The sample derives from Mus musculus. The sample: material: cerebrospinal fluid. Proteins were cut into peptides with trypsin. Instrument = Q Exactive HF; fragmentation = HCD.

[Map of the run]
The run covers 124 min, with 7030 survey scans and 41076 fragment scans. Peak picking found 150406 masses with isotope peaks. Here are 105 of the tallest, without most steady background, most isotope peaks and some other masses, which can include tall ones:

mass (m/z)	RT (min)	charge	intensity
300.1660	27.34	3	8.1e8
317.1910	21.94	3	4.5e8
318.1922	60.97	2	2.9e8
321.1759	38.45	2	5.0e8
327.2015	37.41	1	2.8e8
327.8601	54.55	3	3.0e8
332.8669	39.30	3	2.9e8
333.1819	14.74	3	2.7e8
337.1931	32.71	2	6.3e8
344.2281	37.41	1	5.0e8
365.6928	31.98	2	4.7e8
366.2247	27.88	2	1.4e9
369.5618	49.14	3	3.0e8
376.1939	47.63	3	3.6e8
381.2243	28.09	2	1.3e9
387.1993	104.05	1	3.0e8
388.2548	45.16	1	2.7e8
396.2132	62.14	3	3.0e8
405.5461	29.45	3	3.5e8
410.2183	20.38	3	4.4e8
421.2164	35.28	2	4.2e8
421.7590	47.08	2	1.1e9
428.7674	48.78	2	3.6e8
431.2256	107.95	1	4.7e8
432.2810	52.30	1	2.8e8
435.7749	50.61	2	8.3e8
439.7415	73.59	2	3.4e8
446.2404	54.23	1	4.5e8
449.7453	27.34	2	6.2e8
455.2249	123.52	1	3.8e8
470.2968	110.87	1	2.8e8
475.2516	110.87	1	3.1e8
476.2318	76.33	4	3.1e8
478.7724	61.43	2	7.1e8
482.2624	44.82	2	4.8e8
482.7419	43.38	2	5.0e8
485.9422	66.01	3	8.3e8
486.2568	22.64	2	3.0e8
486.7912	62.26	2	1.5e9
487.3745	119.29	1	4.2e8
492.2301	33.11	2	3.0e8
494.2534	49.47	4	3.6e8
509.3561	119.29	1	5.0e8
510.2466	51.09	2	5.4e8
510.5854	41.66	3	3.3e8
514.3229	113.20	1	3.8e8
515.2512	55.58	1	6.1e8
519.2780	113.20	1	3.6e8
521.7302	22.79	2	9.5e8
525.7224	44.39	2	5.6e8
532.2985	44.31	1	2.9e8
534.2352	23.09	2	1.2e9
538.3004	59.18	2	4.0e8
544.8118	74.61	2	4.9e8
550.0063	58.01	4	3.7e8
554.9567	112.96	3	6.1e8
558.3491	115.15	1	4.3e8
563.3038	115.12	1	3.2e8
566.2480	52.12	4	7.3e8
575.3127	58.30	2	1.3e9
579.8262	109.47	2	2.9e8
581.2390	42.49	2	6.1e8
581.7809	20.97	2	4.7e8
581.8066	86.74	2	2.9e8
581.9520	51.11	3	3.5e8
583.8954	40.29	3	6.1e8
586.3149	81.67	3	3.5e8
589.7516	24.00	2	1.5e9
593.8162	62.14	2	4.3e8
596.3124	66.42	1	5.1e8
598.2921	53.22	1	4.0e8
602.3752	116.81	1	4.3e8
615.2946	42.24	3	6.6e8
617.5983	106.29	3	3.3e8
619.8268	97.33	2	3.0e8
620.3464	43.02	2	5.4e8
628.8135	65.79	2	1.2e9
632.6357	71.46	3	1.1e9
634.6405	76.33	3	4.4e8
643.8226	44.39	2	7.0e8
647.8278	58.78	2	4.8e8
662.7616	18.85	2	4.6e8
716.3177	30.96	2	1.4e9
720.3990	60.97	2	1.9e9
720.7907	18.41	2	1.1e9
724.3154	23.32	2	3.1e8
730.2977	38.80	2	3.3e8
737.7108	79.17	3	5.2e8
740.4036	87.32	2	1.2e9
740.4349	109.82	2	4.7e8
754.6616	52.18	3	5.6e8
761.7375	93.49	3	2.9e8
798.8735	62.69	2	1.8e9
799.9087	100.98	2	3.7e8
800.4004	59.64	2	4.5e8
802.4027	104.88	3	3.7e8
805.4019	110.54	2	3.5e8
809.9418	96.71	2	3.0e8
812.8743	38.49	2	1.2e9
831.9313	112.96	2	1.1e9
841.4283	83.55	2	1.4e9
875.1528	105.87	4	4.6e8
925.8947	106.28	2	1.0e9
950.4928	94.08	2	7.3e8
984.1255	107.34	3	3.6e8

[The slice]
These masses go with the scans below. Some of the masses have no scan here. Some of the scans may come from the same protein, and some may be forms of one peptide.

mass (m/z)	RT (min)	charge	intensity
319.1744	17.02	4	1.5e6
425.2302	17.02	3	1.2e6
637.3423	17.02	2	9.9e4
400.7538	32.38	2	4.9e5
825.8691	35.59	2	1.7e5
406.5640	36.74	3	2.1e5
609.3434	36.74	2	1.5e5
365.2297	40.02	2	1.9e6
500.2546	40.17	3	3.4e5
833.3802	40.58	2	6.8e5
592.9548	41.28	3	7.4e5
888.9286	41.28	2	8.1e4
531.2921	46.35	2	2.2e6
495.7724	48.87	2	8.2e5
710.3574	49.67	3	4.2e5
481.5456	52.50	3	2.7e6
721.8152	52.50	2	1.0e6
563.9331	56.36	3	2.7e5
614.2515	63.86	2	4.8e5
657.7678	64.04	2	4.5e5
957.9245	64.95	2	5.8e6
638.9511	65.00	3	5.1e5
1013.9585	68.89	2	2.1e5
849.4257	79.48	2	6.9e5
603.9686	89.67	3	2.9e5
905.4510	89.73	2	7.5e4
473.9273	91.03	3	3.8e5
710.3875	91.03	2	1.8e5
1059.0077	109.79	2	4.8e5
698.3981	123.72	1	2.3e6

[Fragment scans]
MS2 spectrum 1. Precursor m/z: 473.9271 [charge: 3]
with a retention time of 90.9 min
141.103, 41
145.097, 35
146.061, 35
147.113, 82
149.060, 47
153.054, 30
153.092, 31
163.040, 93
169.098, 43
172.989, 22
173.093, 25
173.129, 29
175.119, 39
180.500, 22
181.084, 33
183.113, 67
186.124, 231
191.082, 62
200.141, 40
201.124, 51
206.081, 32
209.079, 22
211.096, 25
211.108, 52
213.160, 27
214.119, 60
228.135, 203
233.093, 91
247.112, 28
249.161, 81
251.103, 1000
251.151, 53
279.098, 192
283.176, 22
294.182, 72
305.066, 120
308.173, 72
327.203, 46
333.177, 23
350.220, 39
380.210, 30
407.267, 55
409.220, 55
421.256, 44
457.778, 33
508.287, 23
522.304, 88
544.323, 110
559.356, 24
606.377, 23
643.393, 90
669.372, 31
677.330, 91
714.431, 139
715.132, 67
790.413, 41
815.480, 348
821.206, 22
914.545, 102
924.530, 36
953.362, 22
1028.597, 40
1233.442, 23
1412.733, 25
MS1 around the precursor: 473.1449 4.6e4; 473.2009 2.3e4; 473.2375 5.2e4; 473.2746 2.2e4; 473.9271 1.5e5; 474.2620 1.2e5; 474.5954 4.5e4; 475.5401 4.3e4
Candidates, best first:
1. DYLNVTAVHLFK: almost certain, 99%
Source protein: Coagulation factor XIII A chain (F13a1, Q8BH61)
Peak assignments:
* 147.113 = y1
* 294.182 = y2
* 407.267 = y3
* 544.323 = y4
* 643.393 = y5
* 714.431 = y6
* 815.480 = y7
* 914.545 = y8
* 457.778 = y8++
* 1028.597 = y9
* 279.098 = b2
* 251.103 = a2
* 145.097 = internal-TA-CO
* 173.093 = internal-TA
* 173.129 = internal-VT-CO
* 183.113 = internal-VT-H2O
* 186.124 = internal-NV-CO
* 200.141 = internal-LN-CO
* 201.124 = internal-VT
* 214.119 = internal-NV
* 228.135 = internal-LN
* 251.151 = internal-HL
* 308.173 = internal-AVH
* 327.203 = internal-LNV
* 350.220 = internal-VHL
* 409.220 = internal-TAVH
* 421.256 = internal-AVHL

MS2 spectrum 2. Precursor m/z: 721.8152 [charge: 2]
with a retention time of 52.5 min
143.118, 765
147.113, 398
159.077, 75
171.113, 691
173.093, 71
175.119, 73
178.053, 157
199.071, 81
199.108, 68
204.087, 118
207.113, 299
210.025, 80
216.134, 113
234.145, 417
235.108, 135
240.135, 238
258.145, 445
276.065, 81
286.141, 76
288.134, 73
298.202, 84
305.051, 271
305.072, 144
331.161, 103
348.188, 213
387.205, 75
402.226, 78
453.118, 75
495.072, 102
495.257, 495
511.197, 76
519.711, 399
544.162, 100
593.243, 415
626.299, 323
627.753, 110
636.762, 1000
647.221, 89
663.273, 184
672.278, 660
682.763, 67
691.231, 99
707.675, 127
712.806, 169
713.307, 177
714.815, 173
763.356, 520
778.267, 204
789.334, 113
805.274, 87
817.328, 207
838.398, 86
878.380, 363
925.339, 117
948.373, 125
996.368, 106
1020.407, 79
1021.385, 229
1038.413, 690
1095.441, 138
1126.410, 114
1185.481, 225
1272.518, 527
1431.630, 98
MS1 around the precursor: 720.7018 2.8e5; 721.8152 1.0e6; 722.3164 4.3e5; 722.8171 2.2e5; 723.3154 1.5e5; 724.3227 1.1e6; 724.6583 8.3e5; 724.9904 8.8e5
Candidates, best first:
1. VASFC(+57.02)DHMFNSK: almost certain, 99%
Source protein: Complement C1q subcomponent subunit C (C1qc, Q02105)
Peak assignments:
* 147.113 = y1
* 234.145 = y2
* 348.188 = y3
* 495.257 = y4
* 626.299 = y5
* 763.356 = y6
* 878.380 = y7
* 1038.413 = y8
* 519.711 = y8++
* 1185.481 = y9
* 593.243 = y9++
* 1272.518 = y10
* 636.762 = y10++
* 672.278 = y11++
* 171.113 = b2
* 258.145 = b3
* 817.328 = b7
* 948.373 = b8
* 1095.441 = b9
* 216.134 = y2-H2O
* 331.161 = y3-NH3
* 1020.407 = y8-H2O
* 1021.385 = y8-NH3
* 511.197 = y8-NH3++
* 627.753 = y10-H2O++
* 663.273 = y11-H2O++
* 240.135 = b3-H2O
* 387.205 = b4-H2O
* 143.118 = a2
* 789.334 = a7
* 712.806 = precursor-H2O++
* 713.307 = precursor-NH3++
* 159.077 = internal-AS
* 207.113 = internal-SF-CO
* 235.108 = internal-SF
* 276.065 = internal-C(+57.02)D
* 544.162 = internal-C(+57.02)DHM

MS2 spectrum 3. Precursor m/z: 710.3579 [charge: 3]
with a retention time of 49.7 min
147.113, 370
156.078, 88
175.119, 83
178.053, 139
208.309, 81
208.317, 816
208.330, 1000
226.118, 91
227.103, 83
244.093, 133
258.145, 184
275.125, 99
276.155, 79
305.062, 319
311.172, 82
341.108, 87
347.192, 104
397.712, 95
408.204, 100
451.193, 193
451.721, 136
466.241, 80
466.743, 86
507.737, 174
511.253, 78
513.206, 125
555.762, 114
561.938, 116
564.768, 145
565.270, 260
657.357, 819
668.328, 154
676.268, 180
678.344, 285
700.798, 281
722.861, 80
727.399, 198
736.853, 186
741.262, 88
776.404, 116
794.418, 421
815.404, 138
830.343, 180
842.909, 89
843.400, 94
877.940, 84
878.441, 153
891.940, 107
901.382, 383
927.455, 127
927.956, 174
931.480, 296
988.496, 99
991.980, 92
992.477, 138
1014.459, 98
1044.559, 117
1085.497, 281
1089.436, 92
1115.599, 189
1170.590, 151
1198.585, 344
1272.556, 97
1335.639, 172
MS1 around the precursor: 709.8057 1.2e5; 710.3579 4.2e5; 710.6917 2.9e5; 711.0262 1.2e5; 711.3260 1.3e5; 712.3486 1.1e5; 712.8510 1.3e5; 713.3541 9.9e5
Candidates, best first: unassigned

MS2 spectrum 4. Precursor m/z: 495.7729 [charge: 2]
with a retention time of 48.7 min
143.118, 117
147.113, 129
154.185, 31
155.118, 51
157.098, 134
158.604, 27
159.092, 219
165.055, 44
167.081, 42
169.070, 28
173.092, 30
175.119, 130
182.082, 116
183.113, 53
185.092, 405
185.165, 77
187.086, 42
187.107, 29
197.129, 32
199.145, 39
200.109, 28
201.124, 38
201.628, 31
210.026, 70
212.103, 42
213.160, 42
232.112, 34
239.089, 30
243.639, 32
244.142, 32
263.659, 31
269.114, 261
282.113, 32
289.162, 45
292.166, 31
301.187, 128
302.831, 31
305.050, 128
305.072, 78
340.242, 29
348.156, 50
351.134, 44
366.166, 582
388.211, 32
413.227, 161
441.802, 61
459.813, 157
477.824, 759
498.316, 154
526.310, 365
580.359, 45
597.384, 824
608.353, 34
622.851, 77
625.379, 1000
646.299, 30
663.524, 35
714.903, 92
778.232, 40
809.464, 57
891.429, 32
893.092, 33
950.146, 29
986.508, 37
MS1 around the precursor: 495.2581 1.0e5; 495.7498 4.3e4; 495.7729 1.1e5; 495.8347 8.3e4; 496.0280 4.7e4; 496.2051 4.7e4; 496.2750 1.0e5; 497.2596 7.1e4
Candidates, best first:
1. RQQLVPSY: almost certain, 98%
Source protein: Complement C2 (Gm20547, B8JJN0)
Peak assignments:
* 182.082 = y1
* 269.114 = y2
* 366.166 = y3
* 413.227 = b3
* 526.310 = b4
* 263.659 = b4++
* 625.379 = b5
* 809.464 = b7
* 348.156 = y3-H2O
* 608.353 = b5-NH3
* 498.316 = a4
* 597.384 = a5

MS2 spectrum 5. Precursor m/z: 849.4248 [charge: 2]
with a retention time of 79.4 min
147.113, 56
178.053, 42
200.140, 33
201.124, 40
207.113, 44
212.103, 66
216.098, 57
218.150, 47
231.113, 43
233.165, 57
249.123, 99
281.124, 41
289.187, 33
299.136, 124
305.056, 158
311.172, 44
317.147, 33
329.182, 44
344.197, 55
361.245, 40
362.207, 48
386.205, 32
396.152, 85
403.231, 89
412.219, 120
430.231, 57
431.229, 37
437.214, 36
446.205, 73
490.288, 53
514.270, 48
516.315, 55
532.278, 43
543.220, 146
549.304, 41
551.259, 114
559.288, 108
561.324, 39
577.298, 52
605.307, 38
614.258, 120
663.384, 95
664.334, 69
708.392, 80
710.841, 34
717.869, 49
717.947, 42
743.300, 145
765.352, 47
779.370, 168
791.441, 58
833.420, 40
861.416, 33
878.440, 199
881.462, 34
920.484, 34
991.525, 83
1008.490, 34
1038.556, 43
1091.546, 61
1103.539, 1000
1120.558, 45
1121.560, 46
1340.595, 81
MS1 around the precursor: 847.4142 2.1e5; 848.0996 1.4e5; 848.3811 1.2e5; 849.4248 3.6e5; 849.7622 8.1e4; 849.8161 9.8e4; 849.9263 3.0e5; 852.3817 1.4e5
Candidates, best first:
1. AKEM(+15.99)AASSTVVEDITK selected as M+2: about even, 50%
Source protein: A-kinase anchor protein 12 (Akap12, Q9WTQ5), if the peptide is right
Peak assignments:
* 147.113 = y1
* 361.245 = y3
* 991.525 = y9
* 200.140 = b2
* 329.182 = b3
* 1091.546 = b11
* 311.172 = b3-H2O
* 412.219 = b4-CH4SO

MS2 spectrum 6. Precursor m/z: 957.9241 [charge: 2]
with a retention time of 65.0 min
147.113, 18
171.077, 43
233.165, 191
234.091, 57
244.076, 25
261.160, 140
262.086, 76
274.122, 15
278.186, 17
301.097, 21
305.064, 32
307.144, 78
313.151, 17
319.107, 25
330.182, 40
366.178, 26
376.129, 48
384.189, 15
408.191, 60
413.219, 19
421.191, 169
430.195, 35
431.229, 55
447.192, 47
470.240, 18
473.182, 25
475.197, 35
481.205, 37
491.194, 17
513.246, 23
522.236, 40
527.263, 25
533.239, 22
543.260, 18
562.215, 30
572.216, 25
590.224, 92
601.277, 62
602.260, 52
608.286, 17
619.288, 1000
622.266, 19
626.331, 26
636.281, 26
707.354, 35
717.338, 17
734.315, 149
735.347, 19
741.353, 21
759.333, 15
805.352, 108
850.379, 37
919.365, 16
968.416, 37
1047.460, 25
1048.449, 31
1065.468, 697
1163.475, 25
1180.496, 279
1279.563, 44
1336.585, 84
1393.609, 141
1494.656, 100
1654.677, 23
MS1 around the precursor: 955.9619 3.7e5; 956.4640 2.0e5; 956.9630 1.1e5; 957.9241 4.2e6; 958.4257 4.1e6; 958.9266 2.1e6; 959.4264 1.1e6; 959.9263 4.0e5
Candidates, best first:
1. FLC(+57.02)TGGVDPYADPNTC(+57.02)K: almost certain, 99%
Source protein: Complement C2 (Gm20547, B8JJN0)
Peak assignments:
* 147.113 = y1
* 307.144 = y2
* 408.191 = y3
* 619.288 = y5
* 734.315 = y6
* 805.352 = y7
* 968.416 = y8
* 1065.468 = y9
* 533.239 = y9++
* 1180.496 = y10
* 1279.563 = y11
* 1336.585 = y12
* 1494.656 = y14
* 1654.677 = y15
* 261.160 = b2
* 421.191 = b3
* 522.236 = b4
* 636.281 = b6
* 735.347 = b7
* 850.379 = b8
* 1393.609 = b13
* 601.277 = y5-H2O
* 602.260 = y5-NH3
* 1047.460 = y9-H2O
* 1048.449 = y9-NH3
* 1163.475 = y10-NH3
* 717.338 = b7-H2O
* 233.165 = a2
* 608.286 = a6
* 707.354 = a7
* 234.091 = internal-C(+57.02)T-CO
* 244.076 = internal-C(+57.02)T-H2O
* 262.086 = internal-C(+57.02)T
* 274.122 = internal-LC(+57.02)
* 301.097 = internal-C(+57.02)TG-H2O
* 313.151 = internal-PNT
* 319.107 = internal-C(+57.02)TG
* 376.129 = internal-NTC(+57.02)
* 473.182 = internal-PNTC(+57.02)

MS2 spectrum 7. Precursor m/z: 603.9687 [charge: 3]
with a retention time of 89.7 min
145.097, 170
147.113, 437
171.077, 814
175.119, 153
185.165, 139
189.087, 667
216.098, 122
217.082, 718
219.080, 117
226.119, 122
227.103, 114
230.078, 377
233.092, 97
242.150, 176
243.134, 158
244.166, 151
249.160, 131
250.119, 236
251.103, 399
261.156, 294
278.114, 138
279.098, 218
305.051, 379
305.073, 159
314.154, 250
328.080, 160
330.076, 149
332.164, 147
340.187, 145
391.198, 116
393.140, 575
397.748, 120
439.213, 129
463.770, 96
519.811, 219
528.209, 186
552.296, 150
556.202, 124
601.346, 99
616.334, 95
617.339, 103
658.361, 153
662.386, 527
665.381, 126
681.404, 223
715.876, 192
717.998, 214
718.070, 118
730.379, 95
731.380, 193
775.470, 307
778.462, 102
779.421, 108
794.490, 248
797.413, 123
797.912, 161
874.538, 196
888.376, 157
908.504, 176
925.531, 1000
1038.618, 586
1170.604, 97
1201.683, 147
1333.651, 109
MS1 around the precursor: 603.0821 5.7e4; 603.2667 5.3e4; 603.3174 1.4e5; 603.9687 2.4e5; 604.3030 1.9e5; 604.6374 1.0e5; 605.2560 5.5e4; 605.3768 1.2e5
Candidates, best first:
1. TDYDNYIMIH(+57.02)LINK: highly likely, 85%
Source protein: Major urinary protein 3 (Mup3, P04939) (or a close relative)
Peak assignments:
* 147.113 = y1
* 261.156 = y2
* 244.166 = y4++
* 681.404 = y5
* 794.490 = y6
* 397.748 = y6++
* 925.531 = y7
* 1038.618 = y8
* 519.811 = y8++
* 1201.683 = y9
* 601.346 = y9++
* 658.361 = y10++
* 715.876 = y11++
* 797.413 = y12++
* 217.082 = b2
* 908.504 = y7-NH3
* 189.087 = a2
* 391.198 = internal-NYI
* 393.140 = internal-YDN
* 439.213 = internal-MIH(+57.02)
* 552.296 = internal-IMIH(+57.02)
* 556.202 = internal-YDNY
* 797.912 = y12++ iso1

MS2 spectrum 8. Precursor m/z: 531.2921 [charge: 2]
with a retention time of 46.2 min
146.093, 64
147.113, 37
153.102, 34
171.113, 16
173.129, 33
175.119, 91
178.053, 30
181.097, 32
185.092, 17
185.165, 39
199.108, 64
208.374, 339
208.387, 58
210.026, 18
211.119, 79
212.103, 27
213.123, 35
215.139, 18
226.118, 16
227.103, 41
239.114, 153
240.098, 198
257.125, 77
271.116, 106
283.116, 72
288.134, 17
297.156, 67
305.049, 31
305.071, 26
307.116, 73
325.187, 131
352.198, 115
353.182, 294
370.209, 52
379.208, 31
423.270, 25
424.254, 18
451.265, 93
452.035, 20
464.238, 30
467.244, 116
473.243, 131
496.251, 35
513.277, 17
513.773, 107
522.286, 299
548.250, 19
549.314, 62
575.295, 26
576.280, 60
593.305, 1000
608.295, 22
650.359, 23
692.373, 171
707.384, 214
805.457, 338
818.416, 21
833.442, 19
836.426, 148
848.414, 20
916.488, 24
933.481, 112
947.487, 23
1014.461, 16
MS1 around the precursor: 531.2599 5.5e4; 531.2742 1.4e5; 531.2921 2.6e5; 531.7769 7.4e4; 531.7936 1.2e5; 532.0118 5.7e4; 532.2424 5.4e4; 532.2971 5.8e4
Candidates, best first:
1. QQLVPSYAR: almost certain, 99%
Source protein: Complement C2 (Gm20547, B8JJN0)
Peak assignments:
* 175.119 = y1
* 496.251 = y4
* 593.305 = y5
* 297.156 = y5++
* 692.373 = y6
* 805.457 = y7
* 257.125 = b2
* 370.209 = b3
* 575.295 = y5-H2O
* 576.280 = y5-NH3
* 916.488 = y8-NH3
* 239.114 = b2-H2O
* 240.098 = b2-NH3
* 352.198 = b3-H2O
* 353.182 = b3-NH3
* 451.265 = b4-H2O
* 522.286 = precursor-H2O++
* 185.092 = internal-PS

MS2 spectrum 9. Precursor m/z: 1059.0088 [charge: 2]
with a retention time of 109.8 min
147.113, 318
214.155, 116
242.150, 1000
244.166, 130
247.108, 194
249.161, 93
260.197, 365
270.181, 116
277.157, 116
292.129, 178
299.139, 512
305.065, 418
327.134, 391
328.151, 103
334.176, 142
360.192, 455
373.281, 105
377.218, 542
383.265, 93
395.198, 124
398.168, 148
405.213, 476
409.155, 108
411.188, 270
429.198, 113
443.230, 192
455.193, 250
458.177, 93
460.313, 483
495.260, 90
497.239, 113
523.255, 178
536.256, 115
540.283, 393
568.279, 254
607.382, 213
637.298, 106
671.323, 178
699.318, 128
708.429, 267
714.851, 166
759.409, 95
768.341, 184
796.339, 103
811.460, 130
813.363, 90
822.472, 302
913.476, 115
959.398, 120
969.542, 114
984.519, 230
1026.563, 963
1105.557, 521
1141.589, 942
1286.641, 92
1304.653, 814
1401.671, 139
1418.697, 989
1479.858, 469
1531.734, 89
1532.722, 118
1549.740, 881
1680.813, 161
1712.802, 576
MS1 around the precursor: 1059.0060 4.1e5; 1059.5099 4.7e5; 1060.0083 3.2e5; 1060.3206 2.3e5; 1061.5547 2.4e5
Candidates, best first:
1. AGIYYMNYDGFNTFSILK: almost certain, 99%
Source protein: Major urinary protein 3 (Mup3, P04939)
Peak assignments:
* 147.113 = y1
* 260.197 = y2
* 373.281 = y3
* 460.313 = y4
* 607.382 = y5
* 708.429 = y6
* 822.472 = y7
* 969.542 = y8
* 1026.563 = y9
* 1141.589 = y10
* 1304.653 = y11
* 1418.697 = y12
* 1549.740 = y13
* 1712.802 = y14
* 242.150 = b3
* 405.213 = b4
* 568.279 = b5
* 699.318 = b6
* 813.363 = b7
* 1286.641 = y11-H2O
* 1401.671 = y12-NH3
* 1531.734 = y13-H2O
* 1532.722 = y13-NH3
* 796.339 = b7-NH3
* 959.398 = b8-NH3
* 214.155 = a3
* 377.218 = a4
* 540.283 = a5
* 671.323 = a6
* 249.161 = internal-IY-CO
* 277.157 = internal-IY
* 299.139 = internal-YY-CO
* 327.134 = internal-YY
* 334.176 = internal-GIY
* 409.155 = internal-YMN
* 458.177 = internal-YYM
* 497.239 = internal-GIYY

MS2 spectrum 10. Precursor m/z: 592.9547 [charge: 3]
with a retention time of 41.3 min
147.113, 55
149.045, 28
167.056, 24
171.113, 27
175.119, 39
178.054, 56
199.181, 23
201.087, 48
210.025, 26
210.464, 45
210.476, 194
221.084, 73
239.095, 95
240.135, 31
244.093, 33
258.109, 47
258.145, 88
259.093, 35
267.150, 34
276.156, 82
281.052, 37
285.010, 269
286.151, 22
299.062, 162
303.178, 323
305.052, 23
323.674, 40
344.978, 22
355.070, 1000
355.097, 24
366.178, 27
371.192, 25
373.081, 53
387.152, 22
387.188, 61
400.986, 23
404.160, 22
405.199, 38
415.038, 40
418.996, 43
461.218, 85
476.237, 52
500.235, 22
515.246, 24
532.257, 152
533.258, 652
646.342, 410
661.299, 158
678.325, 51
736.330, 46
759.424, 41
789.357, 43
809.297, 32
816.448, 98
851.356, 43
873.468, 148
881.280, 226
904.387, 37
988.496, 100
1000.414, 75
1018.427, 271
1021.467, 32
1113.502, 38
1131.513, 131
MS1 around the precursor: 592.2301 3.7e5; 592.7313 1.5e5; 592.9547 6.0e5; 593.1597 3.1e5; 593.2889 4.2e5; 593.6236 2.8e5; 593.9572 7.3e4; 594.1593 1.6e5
Candidates, best first:
1. KGSGMAEQDGGLIGAEEK: almost certain, 99%
Source protein: Amyloid beta precursor like protein 2 (Aplp2, Q06335)
Peak assignments:
* 147.113 = y1
* 276.156 = y2
* 405.199 = y3
* 476.237 = y4
* 533.258 = y5
* 646.342 = y6
* 323.674 = y6++
* 759.424 = y7
* 816.448 = y8
* 873.468 = y9
* 988.496 = y10
* 461.218 = b5
* 532.257 = b6
* 661.299 = b7
* 789.357 = b8
* 904.387 = b9
* 1018.427 = b11
* 1131.513 = b12
* 258.145 = y2-H2O
* 387.188 = y3-H2O
* 515.246 = y5-H2O
* 1000.414 = b11-H2O
* 1113.502 = b12-H2O
* 171.113 = internal-GL
* 201.087 = internal-AE
* 244.093 = internal-QD
* 258.109 = internal-EQ
* 259.093 = internal-EE
* 371.192 = internal-IGAE
* 387.152 = internal-GAEE

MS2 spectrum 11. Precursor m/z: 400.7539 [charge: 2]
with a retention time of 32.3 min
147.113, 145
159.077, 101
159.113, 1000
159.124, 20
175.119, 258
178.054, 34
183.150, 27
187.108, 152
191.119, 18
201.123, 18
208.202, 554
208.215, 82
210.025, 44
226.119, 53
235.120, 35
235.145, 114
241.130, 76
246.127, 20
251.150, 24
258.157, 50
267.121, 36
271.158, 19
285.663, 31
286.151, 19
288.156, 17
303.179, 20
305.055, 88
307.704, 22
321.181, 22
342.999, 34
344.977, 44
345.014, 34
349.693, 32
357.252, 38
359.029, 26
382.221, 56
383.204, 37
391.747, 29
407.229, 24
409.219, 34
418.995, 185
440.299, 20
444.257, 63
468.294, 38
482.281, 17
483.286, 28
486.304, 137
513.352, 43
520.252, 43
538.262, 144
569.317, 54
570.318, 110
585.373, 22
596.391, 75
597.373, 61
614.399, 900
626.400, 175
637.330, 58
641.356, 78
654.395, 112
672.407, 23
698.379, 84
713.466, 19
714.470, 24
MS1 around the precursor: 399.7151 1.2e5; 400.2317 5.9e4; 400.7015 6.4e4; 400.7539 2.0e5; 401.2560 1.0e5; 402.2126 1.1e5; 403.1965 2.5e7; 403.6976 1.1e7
Candidates, best first: not identified

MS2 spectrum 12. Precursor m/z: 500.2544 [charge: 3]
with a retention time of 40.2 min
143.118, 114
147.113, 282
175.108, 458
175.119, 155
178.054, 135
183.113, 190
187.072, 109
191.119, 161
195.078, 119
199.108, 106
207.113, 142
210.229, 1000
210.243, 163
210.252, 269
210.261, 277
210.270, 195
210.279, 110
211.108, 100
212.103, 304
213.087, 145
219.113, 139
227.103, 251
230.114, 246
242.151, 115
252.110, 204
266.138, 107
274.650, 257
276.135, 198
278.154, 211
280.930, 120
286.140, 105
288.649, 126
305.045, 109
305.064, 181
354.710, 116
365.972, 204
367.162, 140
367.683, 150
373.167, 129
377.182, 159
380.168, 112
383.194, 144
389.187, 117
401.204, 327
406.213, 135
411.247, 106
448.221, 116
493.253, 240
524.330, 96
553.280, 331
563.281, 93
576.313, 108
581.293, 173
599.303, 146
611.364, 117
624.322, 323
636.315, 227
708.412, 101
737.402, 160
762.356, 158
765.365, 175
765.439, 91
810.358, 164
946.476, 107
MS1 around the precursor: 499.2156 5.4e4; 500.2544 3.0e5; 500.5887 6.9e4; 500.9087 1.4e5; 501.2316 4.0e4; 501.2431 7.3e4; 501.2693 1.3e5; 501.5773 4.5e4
Candidates, best first:
1. LNHQMEGLAVQMK: about even, 40%
Peak assignments:
* 147.113 = y1
* 278.154 = y2
* 406.213 = y3
* 576.313 = y5
* 636.315 = y11++
* 493.253 = b4
* 810.358 = b7
* 389.187 = y3-NH3
* 211.108 = b2-NH3

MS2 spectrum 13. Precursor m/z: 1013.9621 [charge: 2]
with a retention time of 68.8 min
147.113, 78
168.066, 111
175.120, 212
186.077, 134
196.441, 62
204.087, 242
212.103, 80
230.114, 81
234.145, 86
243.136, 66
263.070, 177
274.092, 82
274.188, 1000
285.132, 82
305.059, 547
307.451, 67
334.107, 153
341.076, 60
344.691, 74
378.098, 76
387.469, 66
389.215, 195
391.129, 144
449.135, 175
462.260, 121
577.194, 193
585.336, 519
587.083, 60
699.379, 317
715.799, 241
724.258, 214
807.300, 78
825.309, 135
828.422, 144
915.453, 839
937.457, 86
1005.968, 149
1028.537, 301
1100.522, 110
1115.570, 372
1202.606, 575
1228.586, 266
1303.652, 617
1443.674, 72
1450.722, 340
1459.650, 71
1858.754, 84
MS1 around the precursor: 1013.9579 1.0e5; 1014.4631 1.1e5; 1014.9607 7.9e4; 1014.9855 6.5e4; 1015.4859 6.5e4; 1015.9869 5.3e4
Candidates, best first:
1. ADM(+15.99)DQFTSSISENPVDVR: almost certain, 99%
Source protein: Amyloid beta precursor like protein 2 (Aplp2, Q06335)
Peak assignments:
* 175.120 = y1
* 274.188 = y2
* 389.215 = y3
* 585.336 = y5
* 699.379 = y6
* 828.422 = y7
* 915.453 = y8
* 1028.537 = y9
* 1115.570 = y10
* 1202.606 = y11
* 1303.652 = y12
* 1450.722 = y13
* 334.107 = b3
* 449.135 = b4
* 577.194 = b5
* 724.258 = b6
* 825.309 = b7
* 807.300 = b7-H2O
* 212.103 = internal-NP
* 263.070 = internal-DM(+15.99)
* 378.098 = internal-DM(+15.99)D
* 391.129 = internal-M(+15.99)DQ

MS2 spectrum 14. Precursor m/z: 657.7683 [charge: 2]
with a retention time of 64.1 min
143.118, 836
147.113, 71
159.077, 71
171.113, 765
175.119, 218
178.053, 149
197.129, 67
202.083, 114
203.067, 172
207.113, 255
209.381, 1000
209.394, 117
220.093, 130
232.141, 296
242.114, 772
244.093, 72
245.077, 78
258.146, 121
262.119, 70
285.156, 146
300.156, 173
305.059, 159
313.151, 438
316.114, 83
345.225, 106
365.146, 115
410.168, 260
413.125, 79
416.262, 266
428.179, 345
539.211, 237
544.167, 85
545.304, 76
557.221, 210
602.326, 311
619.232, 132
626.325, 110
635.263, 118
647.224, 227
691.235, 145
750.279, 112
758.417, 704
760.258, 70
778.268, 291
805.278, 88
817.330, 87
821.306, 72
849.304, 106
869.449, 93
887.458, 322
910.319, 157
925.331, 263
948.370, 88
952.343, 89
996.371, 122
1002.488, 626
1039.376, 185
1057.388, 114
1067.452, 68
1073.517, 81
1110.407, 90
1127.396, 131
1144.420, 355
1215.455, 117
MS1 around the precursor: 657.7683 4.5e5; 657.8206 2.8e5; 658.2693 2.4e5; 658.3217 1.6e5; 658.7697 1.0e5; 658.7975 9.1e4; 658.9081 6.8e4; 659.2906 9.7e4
Compared with scan 2, this peptide measures about 128.09 Da lighter. The peaks in common include scan 2's b2, b3, b7 and b8. Shifted by that mass: scan 2's y3 to 220.093 (y2 here), y6 to 635.263 (y5 here), y8 to 910.319 (y7 here), y9 to 1057.388 (y8 here), y10 to 1144.420 (y9 here).
Candidates, best first:
1. VASFC(+57.02)DHMFNS: almost certain, 99%
Source protein: Complement C1q subcomponent subunit C (C1qc, Q02105)
Peak assignments:
* 220.093 = y2
* 635.263 = y5
* 910.319 = y7
* 1057.388 = y8
* 1144.420 = y9
* 1215.455 = y10
* 171.113 = b2
* 258.146 = b3
* 817.330 = b7
* 948.370 = b8
* 202.083 = y2-H2O
* 203.067 = y2-NH3
* 1039.376 = y8-H2O
* 1127.396 = y9-NH3
* 143.118 = a2
* 413.125 = internal-C(+57.02)DH
* 544.167 = internal-C(+57.02)DHM

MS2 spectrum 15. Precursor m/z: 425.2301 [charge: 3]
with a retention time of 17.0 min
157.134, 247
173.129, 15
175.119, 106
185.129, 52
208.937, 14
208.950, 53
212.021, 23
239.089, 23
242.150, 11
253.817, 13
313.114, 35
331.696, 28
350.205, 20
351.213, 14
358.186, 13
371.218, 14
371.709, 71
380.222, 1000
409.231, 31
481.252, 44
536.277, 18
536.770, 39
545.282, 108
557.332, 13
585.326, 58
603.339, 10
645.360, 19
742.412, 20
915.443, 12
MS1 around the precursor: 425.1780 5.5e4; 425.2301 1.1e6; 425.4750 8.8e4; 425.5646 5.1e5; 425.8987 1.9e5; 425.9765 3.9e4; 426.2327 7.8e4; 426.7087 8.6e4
Candidates, best first:
1. ALQSDPPRPHR: almost certain, 99%
Source protein: Amyloid beta precursor like protein 2 (Aplp2, Q06335)
Peak assignments:
* 175.119 = y1
* 409.231 = y3
* 331.696 = y5++
* 380.222 = y6++
* 481.252 = y8++
* 545.282 = y9++
* 185.129 = b2
* 645.360 = y5-NH3
* 742.412 = y6-NH3
* 371.709 = y6-NH3++
* 536.277 = y9-H2O++
* 536.770 = y9-NH3++
* 157.134 = a2
* 242.150 = internal-LQ
* 351.213 = internal-PPR
* 585.326 = internal-PPRPH

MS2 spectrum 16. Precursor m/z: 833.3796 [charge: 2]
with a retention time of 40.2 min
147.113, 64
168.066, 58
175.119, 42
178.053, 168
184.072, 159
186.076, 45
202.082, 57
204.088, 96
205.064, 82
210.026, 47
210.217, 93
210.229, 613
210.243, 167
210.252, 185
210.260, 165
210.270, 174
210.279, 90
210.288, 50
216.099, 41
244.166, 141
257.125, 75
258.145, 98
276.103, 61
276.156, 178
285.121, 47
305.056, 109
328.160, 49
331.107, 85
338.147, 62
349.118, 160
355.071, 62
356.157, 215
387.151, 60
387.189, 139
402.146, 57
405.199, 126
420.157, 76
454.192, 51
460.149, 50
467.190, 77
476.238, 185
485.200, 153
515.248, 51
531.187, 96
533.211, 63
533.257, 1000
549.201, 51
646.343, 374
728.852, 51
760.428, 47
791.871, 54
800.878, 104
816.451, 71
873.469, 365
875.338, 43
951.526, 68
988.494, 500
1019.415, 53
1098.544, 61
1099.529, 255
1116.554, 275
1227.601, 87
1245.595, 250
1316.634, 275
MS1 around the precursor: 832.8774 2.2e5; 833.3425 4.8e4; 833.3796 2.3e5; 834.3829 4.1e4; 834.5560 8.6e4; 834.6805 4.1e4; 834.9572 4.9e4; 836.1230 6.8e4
Candidates, best first:
1. GSGM(+15.99)AEQDGGLIGAEEK selected as M+1: almost certain, 99%
Source protein: Amyloid beta precursor like protein 2 (Aplp2, Q06335)
Peak assignments:
* 147.113 = y1
* 276.156 = y2
* 405.199 = y3
* 476.238 = y4
* 533.257 = y5
* 646.343 = y6
* 816.451 = y8
* 873.469 = y9
* 988.494 = y10
* 1116.554 = y11
* 1245.595 = y12
* 1316.634 = y13
* 202.082 = b3
* 349.118 = b4
* 420.157 = b5
* 549.201 = b6
* 1019.415 = b11
* 258.145 = y2-H2O
* 387.189 = y3-H2O
* 515.248 = y5-H2O
* 1098.544 = y11-H2O
* 1099.529 = y11-NH3
* 184.072 = b3-H2O
* 285.121 = b4-CH4SO
* 331.107 = b4-H2O
* 356.157 = b5-CH4SO
* 402.146 = b5-H2O
* 485.200 = b6-CH4SO
* 531.187 = b6-H2O
* 800.878 = precursor-CH4SO++
* 205.064 = internal-GM(+15.99)
* 276.103 = internal-GM(+15.99)A
* 387.151 = internal-GAEE

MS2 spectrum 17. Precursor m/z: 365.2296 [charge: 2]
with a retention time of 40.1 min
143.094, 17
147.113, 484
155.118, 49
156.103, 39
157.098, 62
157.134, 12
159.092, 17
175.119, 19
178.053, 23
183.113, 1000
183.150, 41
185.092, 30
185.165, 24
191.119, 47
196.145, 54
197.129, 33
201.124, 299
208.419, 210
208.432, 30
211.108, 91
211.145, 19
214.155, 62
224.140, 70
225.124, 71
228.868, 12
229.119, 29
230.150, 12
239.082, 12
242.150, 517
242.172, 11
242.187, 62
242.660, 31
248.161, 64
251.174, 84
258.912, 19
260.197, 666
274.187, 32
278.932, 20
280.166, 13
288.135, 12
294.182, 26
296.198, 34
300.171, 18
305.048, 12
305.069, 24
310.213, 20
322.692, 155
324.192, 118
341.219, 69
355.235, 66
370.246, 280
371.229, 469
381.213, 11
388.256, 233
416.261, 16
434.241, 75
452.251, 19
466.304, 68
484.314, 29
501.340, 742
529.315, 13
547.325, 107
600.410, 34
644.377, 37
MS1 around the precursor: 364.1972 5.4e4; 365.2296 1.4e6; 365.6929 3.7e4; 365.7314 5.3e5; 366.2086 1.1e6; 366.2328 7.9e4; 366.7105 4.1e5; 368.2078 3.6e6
Candidates, best first:
1. EVIGALK: about even, 45%
2. EVLGALK: about even, 45%
Source protein: Olfactory receptor (Or10p1, Q8VGJ1)
Peak assignments (first sequence):
* 147.113 = y1
* 260.197 = y2
* 388.256 = y4
* 501.340 = y5
* 251.174 = y5++
* 600.410 = y6
* 229.119 = b2
* 242.187 = y2-H2O
* 370.246 = y4-H2O
* 371.229 = y4-NH3
* 484.314 = y5-NH3
* 242.660 = y5-NH3++
* 211.108 = b2-H2O
* 324.192 = b3-H2O
* 381.213 = b4-H2O
* 452.251 = b5-H2O
* 201.124 = a2
* 242.150 = internal-IGA
* 341.219 = internal-VIGA
* 355.235 = internal-IGAL

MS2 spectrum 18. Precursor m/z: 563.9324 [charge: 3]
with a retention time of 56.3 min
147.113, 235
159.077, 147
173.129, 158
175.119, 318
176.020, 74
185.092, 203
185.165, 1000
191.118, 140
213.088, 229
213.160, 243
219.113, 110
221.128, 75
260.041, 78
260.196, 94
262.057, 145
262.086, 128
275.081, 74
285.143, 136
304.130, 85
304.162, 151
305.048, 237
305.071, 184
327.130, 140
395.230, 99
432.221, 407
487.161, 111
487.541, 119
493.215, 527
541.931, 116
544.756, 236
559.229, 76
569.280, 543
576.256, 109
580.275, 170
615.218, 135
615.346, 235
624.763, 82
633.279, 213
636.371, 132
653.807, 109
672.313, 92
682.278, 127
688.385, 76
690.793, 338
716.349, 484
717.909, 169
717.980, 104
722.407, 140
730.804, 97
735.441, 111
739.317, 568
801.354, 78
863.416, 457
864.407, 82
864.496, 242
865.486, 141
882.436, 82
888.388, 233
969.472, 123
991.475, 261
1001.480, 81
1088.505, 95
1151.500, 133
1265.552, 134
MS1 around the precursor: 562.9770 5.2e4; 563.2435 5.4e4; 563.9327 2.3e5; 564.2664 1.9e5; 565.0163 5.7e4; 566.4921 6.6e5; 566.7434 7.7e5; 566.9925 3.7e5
Candidates, best first:
1. LVPDNC(+57.02)QFFHQER: almost certain, 99%
Source protein: Amyloid beta precursor like protein 2 (Aplp2, Q06335)
Peak assignments:
* 175.119 = y1
* 304.162 = y2
* 432.221 = y3
* 569.280 = y4
* 285.143 = y4++
* 716.349 = y5
* 863.416 = y6
* 991.475 = y7
* 1151.500 = y8
* 576.256 = y8++
* 1265.552 = y9
* 633.279 = y9++
* 690.793 = y10++
* 739.317 = y11++
* 493.215 = y11+++
* 213.160 = b2
* 624.763 = y9-NH3++
* 730.804 = y11-NH3++
* 185.165 = a2
* 185.092 = internal-PD-CO
* 213.088 = internal-PD
* 275.081 = internal-NC(+57.02)
* 327.130 = internal-PDN
* 487.161 = internal-PDNC(+57.02)
* 615.218 = internal-PDNC(+57.02)Q

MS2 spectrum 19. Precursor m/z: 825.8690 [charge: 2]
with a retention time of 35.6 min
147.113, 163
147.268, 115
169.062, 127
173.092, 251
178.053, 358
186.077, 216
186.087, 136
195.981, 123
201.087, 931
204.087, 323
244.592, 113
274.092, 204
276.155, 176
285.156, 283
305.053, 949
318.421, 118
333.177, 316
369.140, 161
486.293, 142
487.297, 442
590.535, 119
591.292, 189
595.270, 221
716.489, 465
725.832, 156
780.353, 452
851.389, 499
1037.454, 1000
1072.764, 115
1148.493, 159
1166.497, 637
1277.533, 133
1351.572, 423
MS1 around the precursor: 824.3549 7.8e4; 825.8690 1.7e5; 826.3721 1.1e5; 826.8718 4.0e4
Candidates, best first:
1. AEVGQEGEAGQFDGEK: almost certain, 99%
Source protein: A-kinase anchor protein 12 (Akap12, Q9WTQ5)
Peak assignments:
* 147.113 = y1
* 276.155 = y2
* 333.177 = y3
* 595.270 = y5
* 780.353 = y7
* 851.389 = y8
* 1037.454 = y10
* 1166.497 = y11
* 1351.572 = y13
* 725.832 = y14++
* 201.087 = b2
* 1148.493 = y11-H2O
* 1277.533 = y12-NH3
* 173.092 = a2
* 186.087 = internal-GQ
* 285.156 = internal-VGQ

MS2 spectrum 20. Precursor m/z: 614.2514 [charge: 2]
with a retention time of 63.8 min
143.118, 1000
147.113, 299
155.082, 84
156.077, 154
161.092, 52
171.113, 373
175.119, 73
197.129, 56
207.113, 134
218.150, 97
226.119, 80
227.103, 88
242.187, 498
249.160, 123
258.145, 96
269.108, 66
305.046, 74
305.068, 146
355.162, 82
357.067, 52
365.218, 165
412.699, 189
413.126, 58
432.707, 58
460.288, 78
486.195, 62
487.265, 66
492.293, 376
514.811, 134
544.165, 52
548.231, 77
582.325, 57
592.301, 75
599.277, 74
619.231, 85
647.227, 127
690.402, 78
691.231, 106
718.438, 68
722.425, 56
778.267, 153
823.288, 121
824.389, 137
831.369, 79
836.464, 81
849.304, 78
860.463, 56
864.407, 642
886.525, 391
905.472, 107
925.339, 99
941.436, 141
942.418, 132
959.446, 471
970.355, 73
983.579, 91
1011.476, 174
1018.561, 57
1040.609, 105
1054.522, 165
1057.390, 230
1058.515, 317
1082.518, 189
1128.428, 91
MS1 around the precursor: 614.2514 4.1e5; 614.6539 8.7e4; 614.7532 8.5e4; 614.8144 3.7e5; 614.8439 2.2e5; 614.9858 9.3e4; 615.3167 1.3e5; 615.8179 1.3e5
Compared with scan 14, this peptide measures about 87.03 Da lighter. Shared peaks include that scan's b2 and b3. Moved by the same mass: scan 14's y5 to 548.231 (y4 here), y7 to 823.288 (y6 here), y8 to 970.355 (y7 here), y9 to 1057.390 (y8 here), y10 to 1128.428 (y9 here).
Candidates, best first:
1. VASFC(+57.02)DHMFN: more likely than not, 80%
Source protein: Complement C1q subcomponent subunit C (C1qc, Q02105), if the peptide is right
Peak assignments:
* 548.231 = y4
* 823.288 = y6
* 970.355 = y7
* 1057.390 = y8
* 1128.428 = y9
* 171.113 = b2
* 258.145 = b3
* 143.118 = a2
* 413.126 = internal-C(+57.02)DH
* 544.165 = internal-C(+57.02)DHM

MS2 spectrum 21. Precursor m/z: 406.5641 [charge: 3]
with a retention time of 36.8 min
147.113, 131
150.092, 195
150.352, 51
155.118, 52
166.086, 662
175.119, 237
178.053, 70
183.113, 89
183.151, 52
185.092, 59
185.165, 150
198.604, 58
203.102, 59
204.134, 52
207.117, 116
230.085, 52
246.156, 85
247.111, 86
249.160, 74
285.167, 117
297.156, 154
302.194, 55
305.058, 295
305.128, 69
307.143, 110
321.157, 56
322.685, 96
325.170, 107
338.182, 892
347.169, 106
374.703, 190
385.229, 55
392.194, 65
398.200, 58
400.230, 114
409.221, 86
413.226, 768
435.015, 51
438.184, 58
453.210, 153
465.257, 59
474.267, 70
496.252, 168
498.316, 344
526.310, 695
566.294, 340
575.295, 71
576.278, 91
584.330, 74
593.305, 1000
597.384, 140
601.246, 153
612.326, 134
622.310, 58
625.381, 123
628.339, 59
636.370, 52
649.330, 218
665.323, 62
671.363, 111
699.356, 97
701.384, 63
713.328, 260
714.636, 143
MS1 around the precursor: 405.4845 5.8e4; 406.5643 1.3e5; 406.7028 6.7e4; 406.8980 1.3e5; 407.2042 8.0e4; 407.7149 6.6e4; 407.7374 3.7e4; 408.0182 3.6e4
Against scan 8, the neutral mass is about 156.10 Da heavier. Recurring here: that scan's y1, y4, y5 and y5++. Shifted by that mass: scan 8's b2 to 413.226 (b3 here), b3 to 526.310 (b4 here).
Candidates, best first:
1. RQQLVPSYAR: almost certain, 99%
Source protein: Complement C2 (Gm20547, B8JJN0)
Peak assignments:
* 175.119 = y1
* 246.156 = y2
* 409.221 = y3
* 496.252 = y4
* 593.305 = y5
* 297.156 = y5++
* 285.167 = b2
* 413.226 = b3
* 207.117 = b3++
* 526.310 = b4
* 625.381 = b5
* 392.194 = y3-NH3
* 575.295 = y5-H2O
* 576.278 = y5-NH3
* 198.604 = b3-NH3++
* 385.229 = a3
* 498.316 = a4
* 597.384 = a5
* 185.092 = internal-PS

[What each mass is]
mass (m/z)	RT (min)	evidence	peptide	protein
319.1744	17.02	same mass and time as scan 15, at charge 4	ALQSDPPRPHR	Aplp2
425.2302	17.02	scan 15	ALQSDPPRPHR	Aplp2
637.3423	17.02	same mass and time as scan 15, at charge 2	ALQSDPPRPHR	Aplp2
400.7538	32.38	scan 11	unassigned	-
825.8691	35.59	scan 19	AEVGQEGEAGQFDGEK	Akap12
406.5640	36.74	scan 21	RQQLVPSYAR	Complement C2 (B8JJN0)
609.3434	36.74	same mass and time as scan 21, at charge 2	RQQLVPSYAR	Complement C2 (B8JJN0)
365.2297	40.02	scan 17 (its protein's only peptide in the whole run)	EVIGALK (I or L uncertain)	Or10p1 (rests on one peptide)
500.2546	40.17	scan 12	LNHQMEGLAVQMK (only a guess)	-
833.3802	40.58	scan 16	GSGM(+15.99)AEQDGGLIGAEEK selected as M+1	Aplp2
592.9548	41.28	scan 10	KGSGMAEQDGGLIGAEEK	Aplp2
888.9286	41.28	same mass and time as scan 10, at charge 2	KGSGMAEQDGGLIGAEEK	Aplp2
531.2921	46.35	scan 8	QQLVPSYAR	Complement C2 (B8JJN0)
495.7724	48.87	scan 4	RQQLVPSY	Complement C2 (B8JJN0)
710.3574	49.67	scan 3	unassigned	-
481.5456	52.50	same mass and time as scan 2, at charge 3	VASFC(+57.02)DHMFNSK	C1qc
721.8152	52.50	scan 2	VASFC(+57.02)DHMFNSK	C1qc
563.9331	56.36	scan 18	LVPDNC(+57.02)QFFHQER	Aplp2
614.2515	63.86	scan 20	VASFC(+57.02)DHMFN (uncertain)	C1qc, if the peptide is right
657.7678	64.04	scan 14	VASFC(+57.02)DHMFNS	C1qc
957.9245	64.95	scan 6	FLC(+57.02)TGGVDPYADPNTC(+57.02)K	Complement C2 (B8JJN0)
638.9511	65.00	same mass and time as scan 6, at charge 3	FLC(+57.02)TGGVDPYADPNTC(+57.02)K	Complement C2 (B8JJN0)
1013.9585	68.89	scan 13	ADM(+15.99)DQFTSSISENPVDVR	Aplp2
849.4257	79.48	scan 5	AKEM(+15.99)AASSTVVEDITK selected as M+2 (only a guess)	Akap12, if the peptide is right
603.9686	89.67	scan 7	TDYDNYIMIH(+57.02)LINK	Mup3 (or a close relative)
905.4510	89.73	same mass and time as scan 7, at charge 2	TDYDNYIMIH(+57.02)LINK	Mup3 (or a close relative)
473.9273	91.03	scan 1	DYLNVTAVHLFK	F13a1
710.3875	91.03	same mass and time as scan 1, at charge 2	DYLNVTAVHLFK	F13a1
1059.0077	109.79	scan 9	AGIYYMNYDGFNTFSILK	Mup3
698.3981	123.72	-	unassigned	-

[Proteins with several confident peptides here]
- Scans 2 and 14: 2 peptides of Complement C1q subcomponent subunit C (C1qc, Q02105). These scans cover residues 190-201 of its 246 residues. Scan 20 may belong here too.
- Scans 4, 6, 8 and 21: 4 peptides of Complement C2 (Gm20547, B8JJN0). These scans cover residues 1192-1208 and 1242-1251 of its 1276 residues.
- Scans 7 and 9: 2 peptides of Major urinary protein 3 (Mup3, P04939). These scans cover residues 99-130 of its 184 residues. 1 of the peptides could also come from a close relative.
- Scans 10, 13, 15, 16 and 18: 5 peptides of Amyloid beta precursor like protein 2 (Aplp2, Q06335). These scans cover residues 144-156, 422-432, 514-531 and 568-585 of its 707 residues.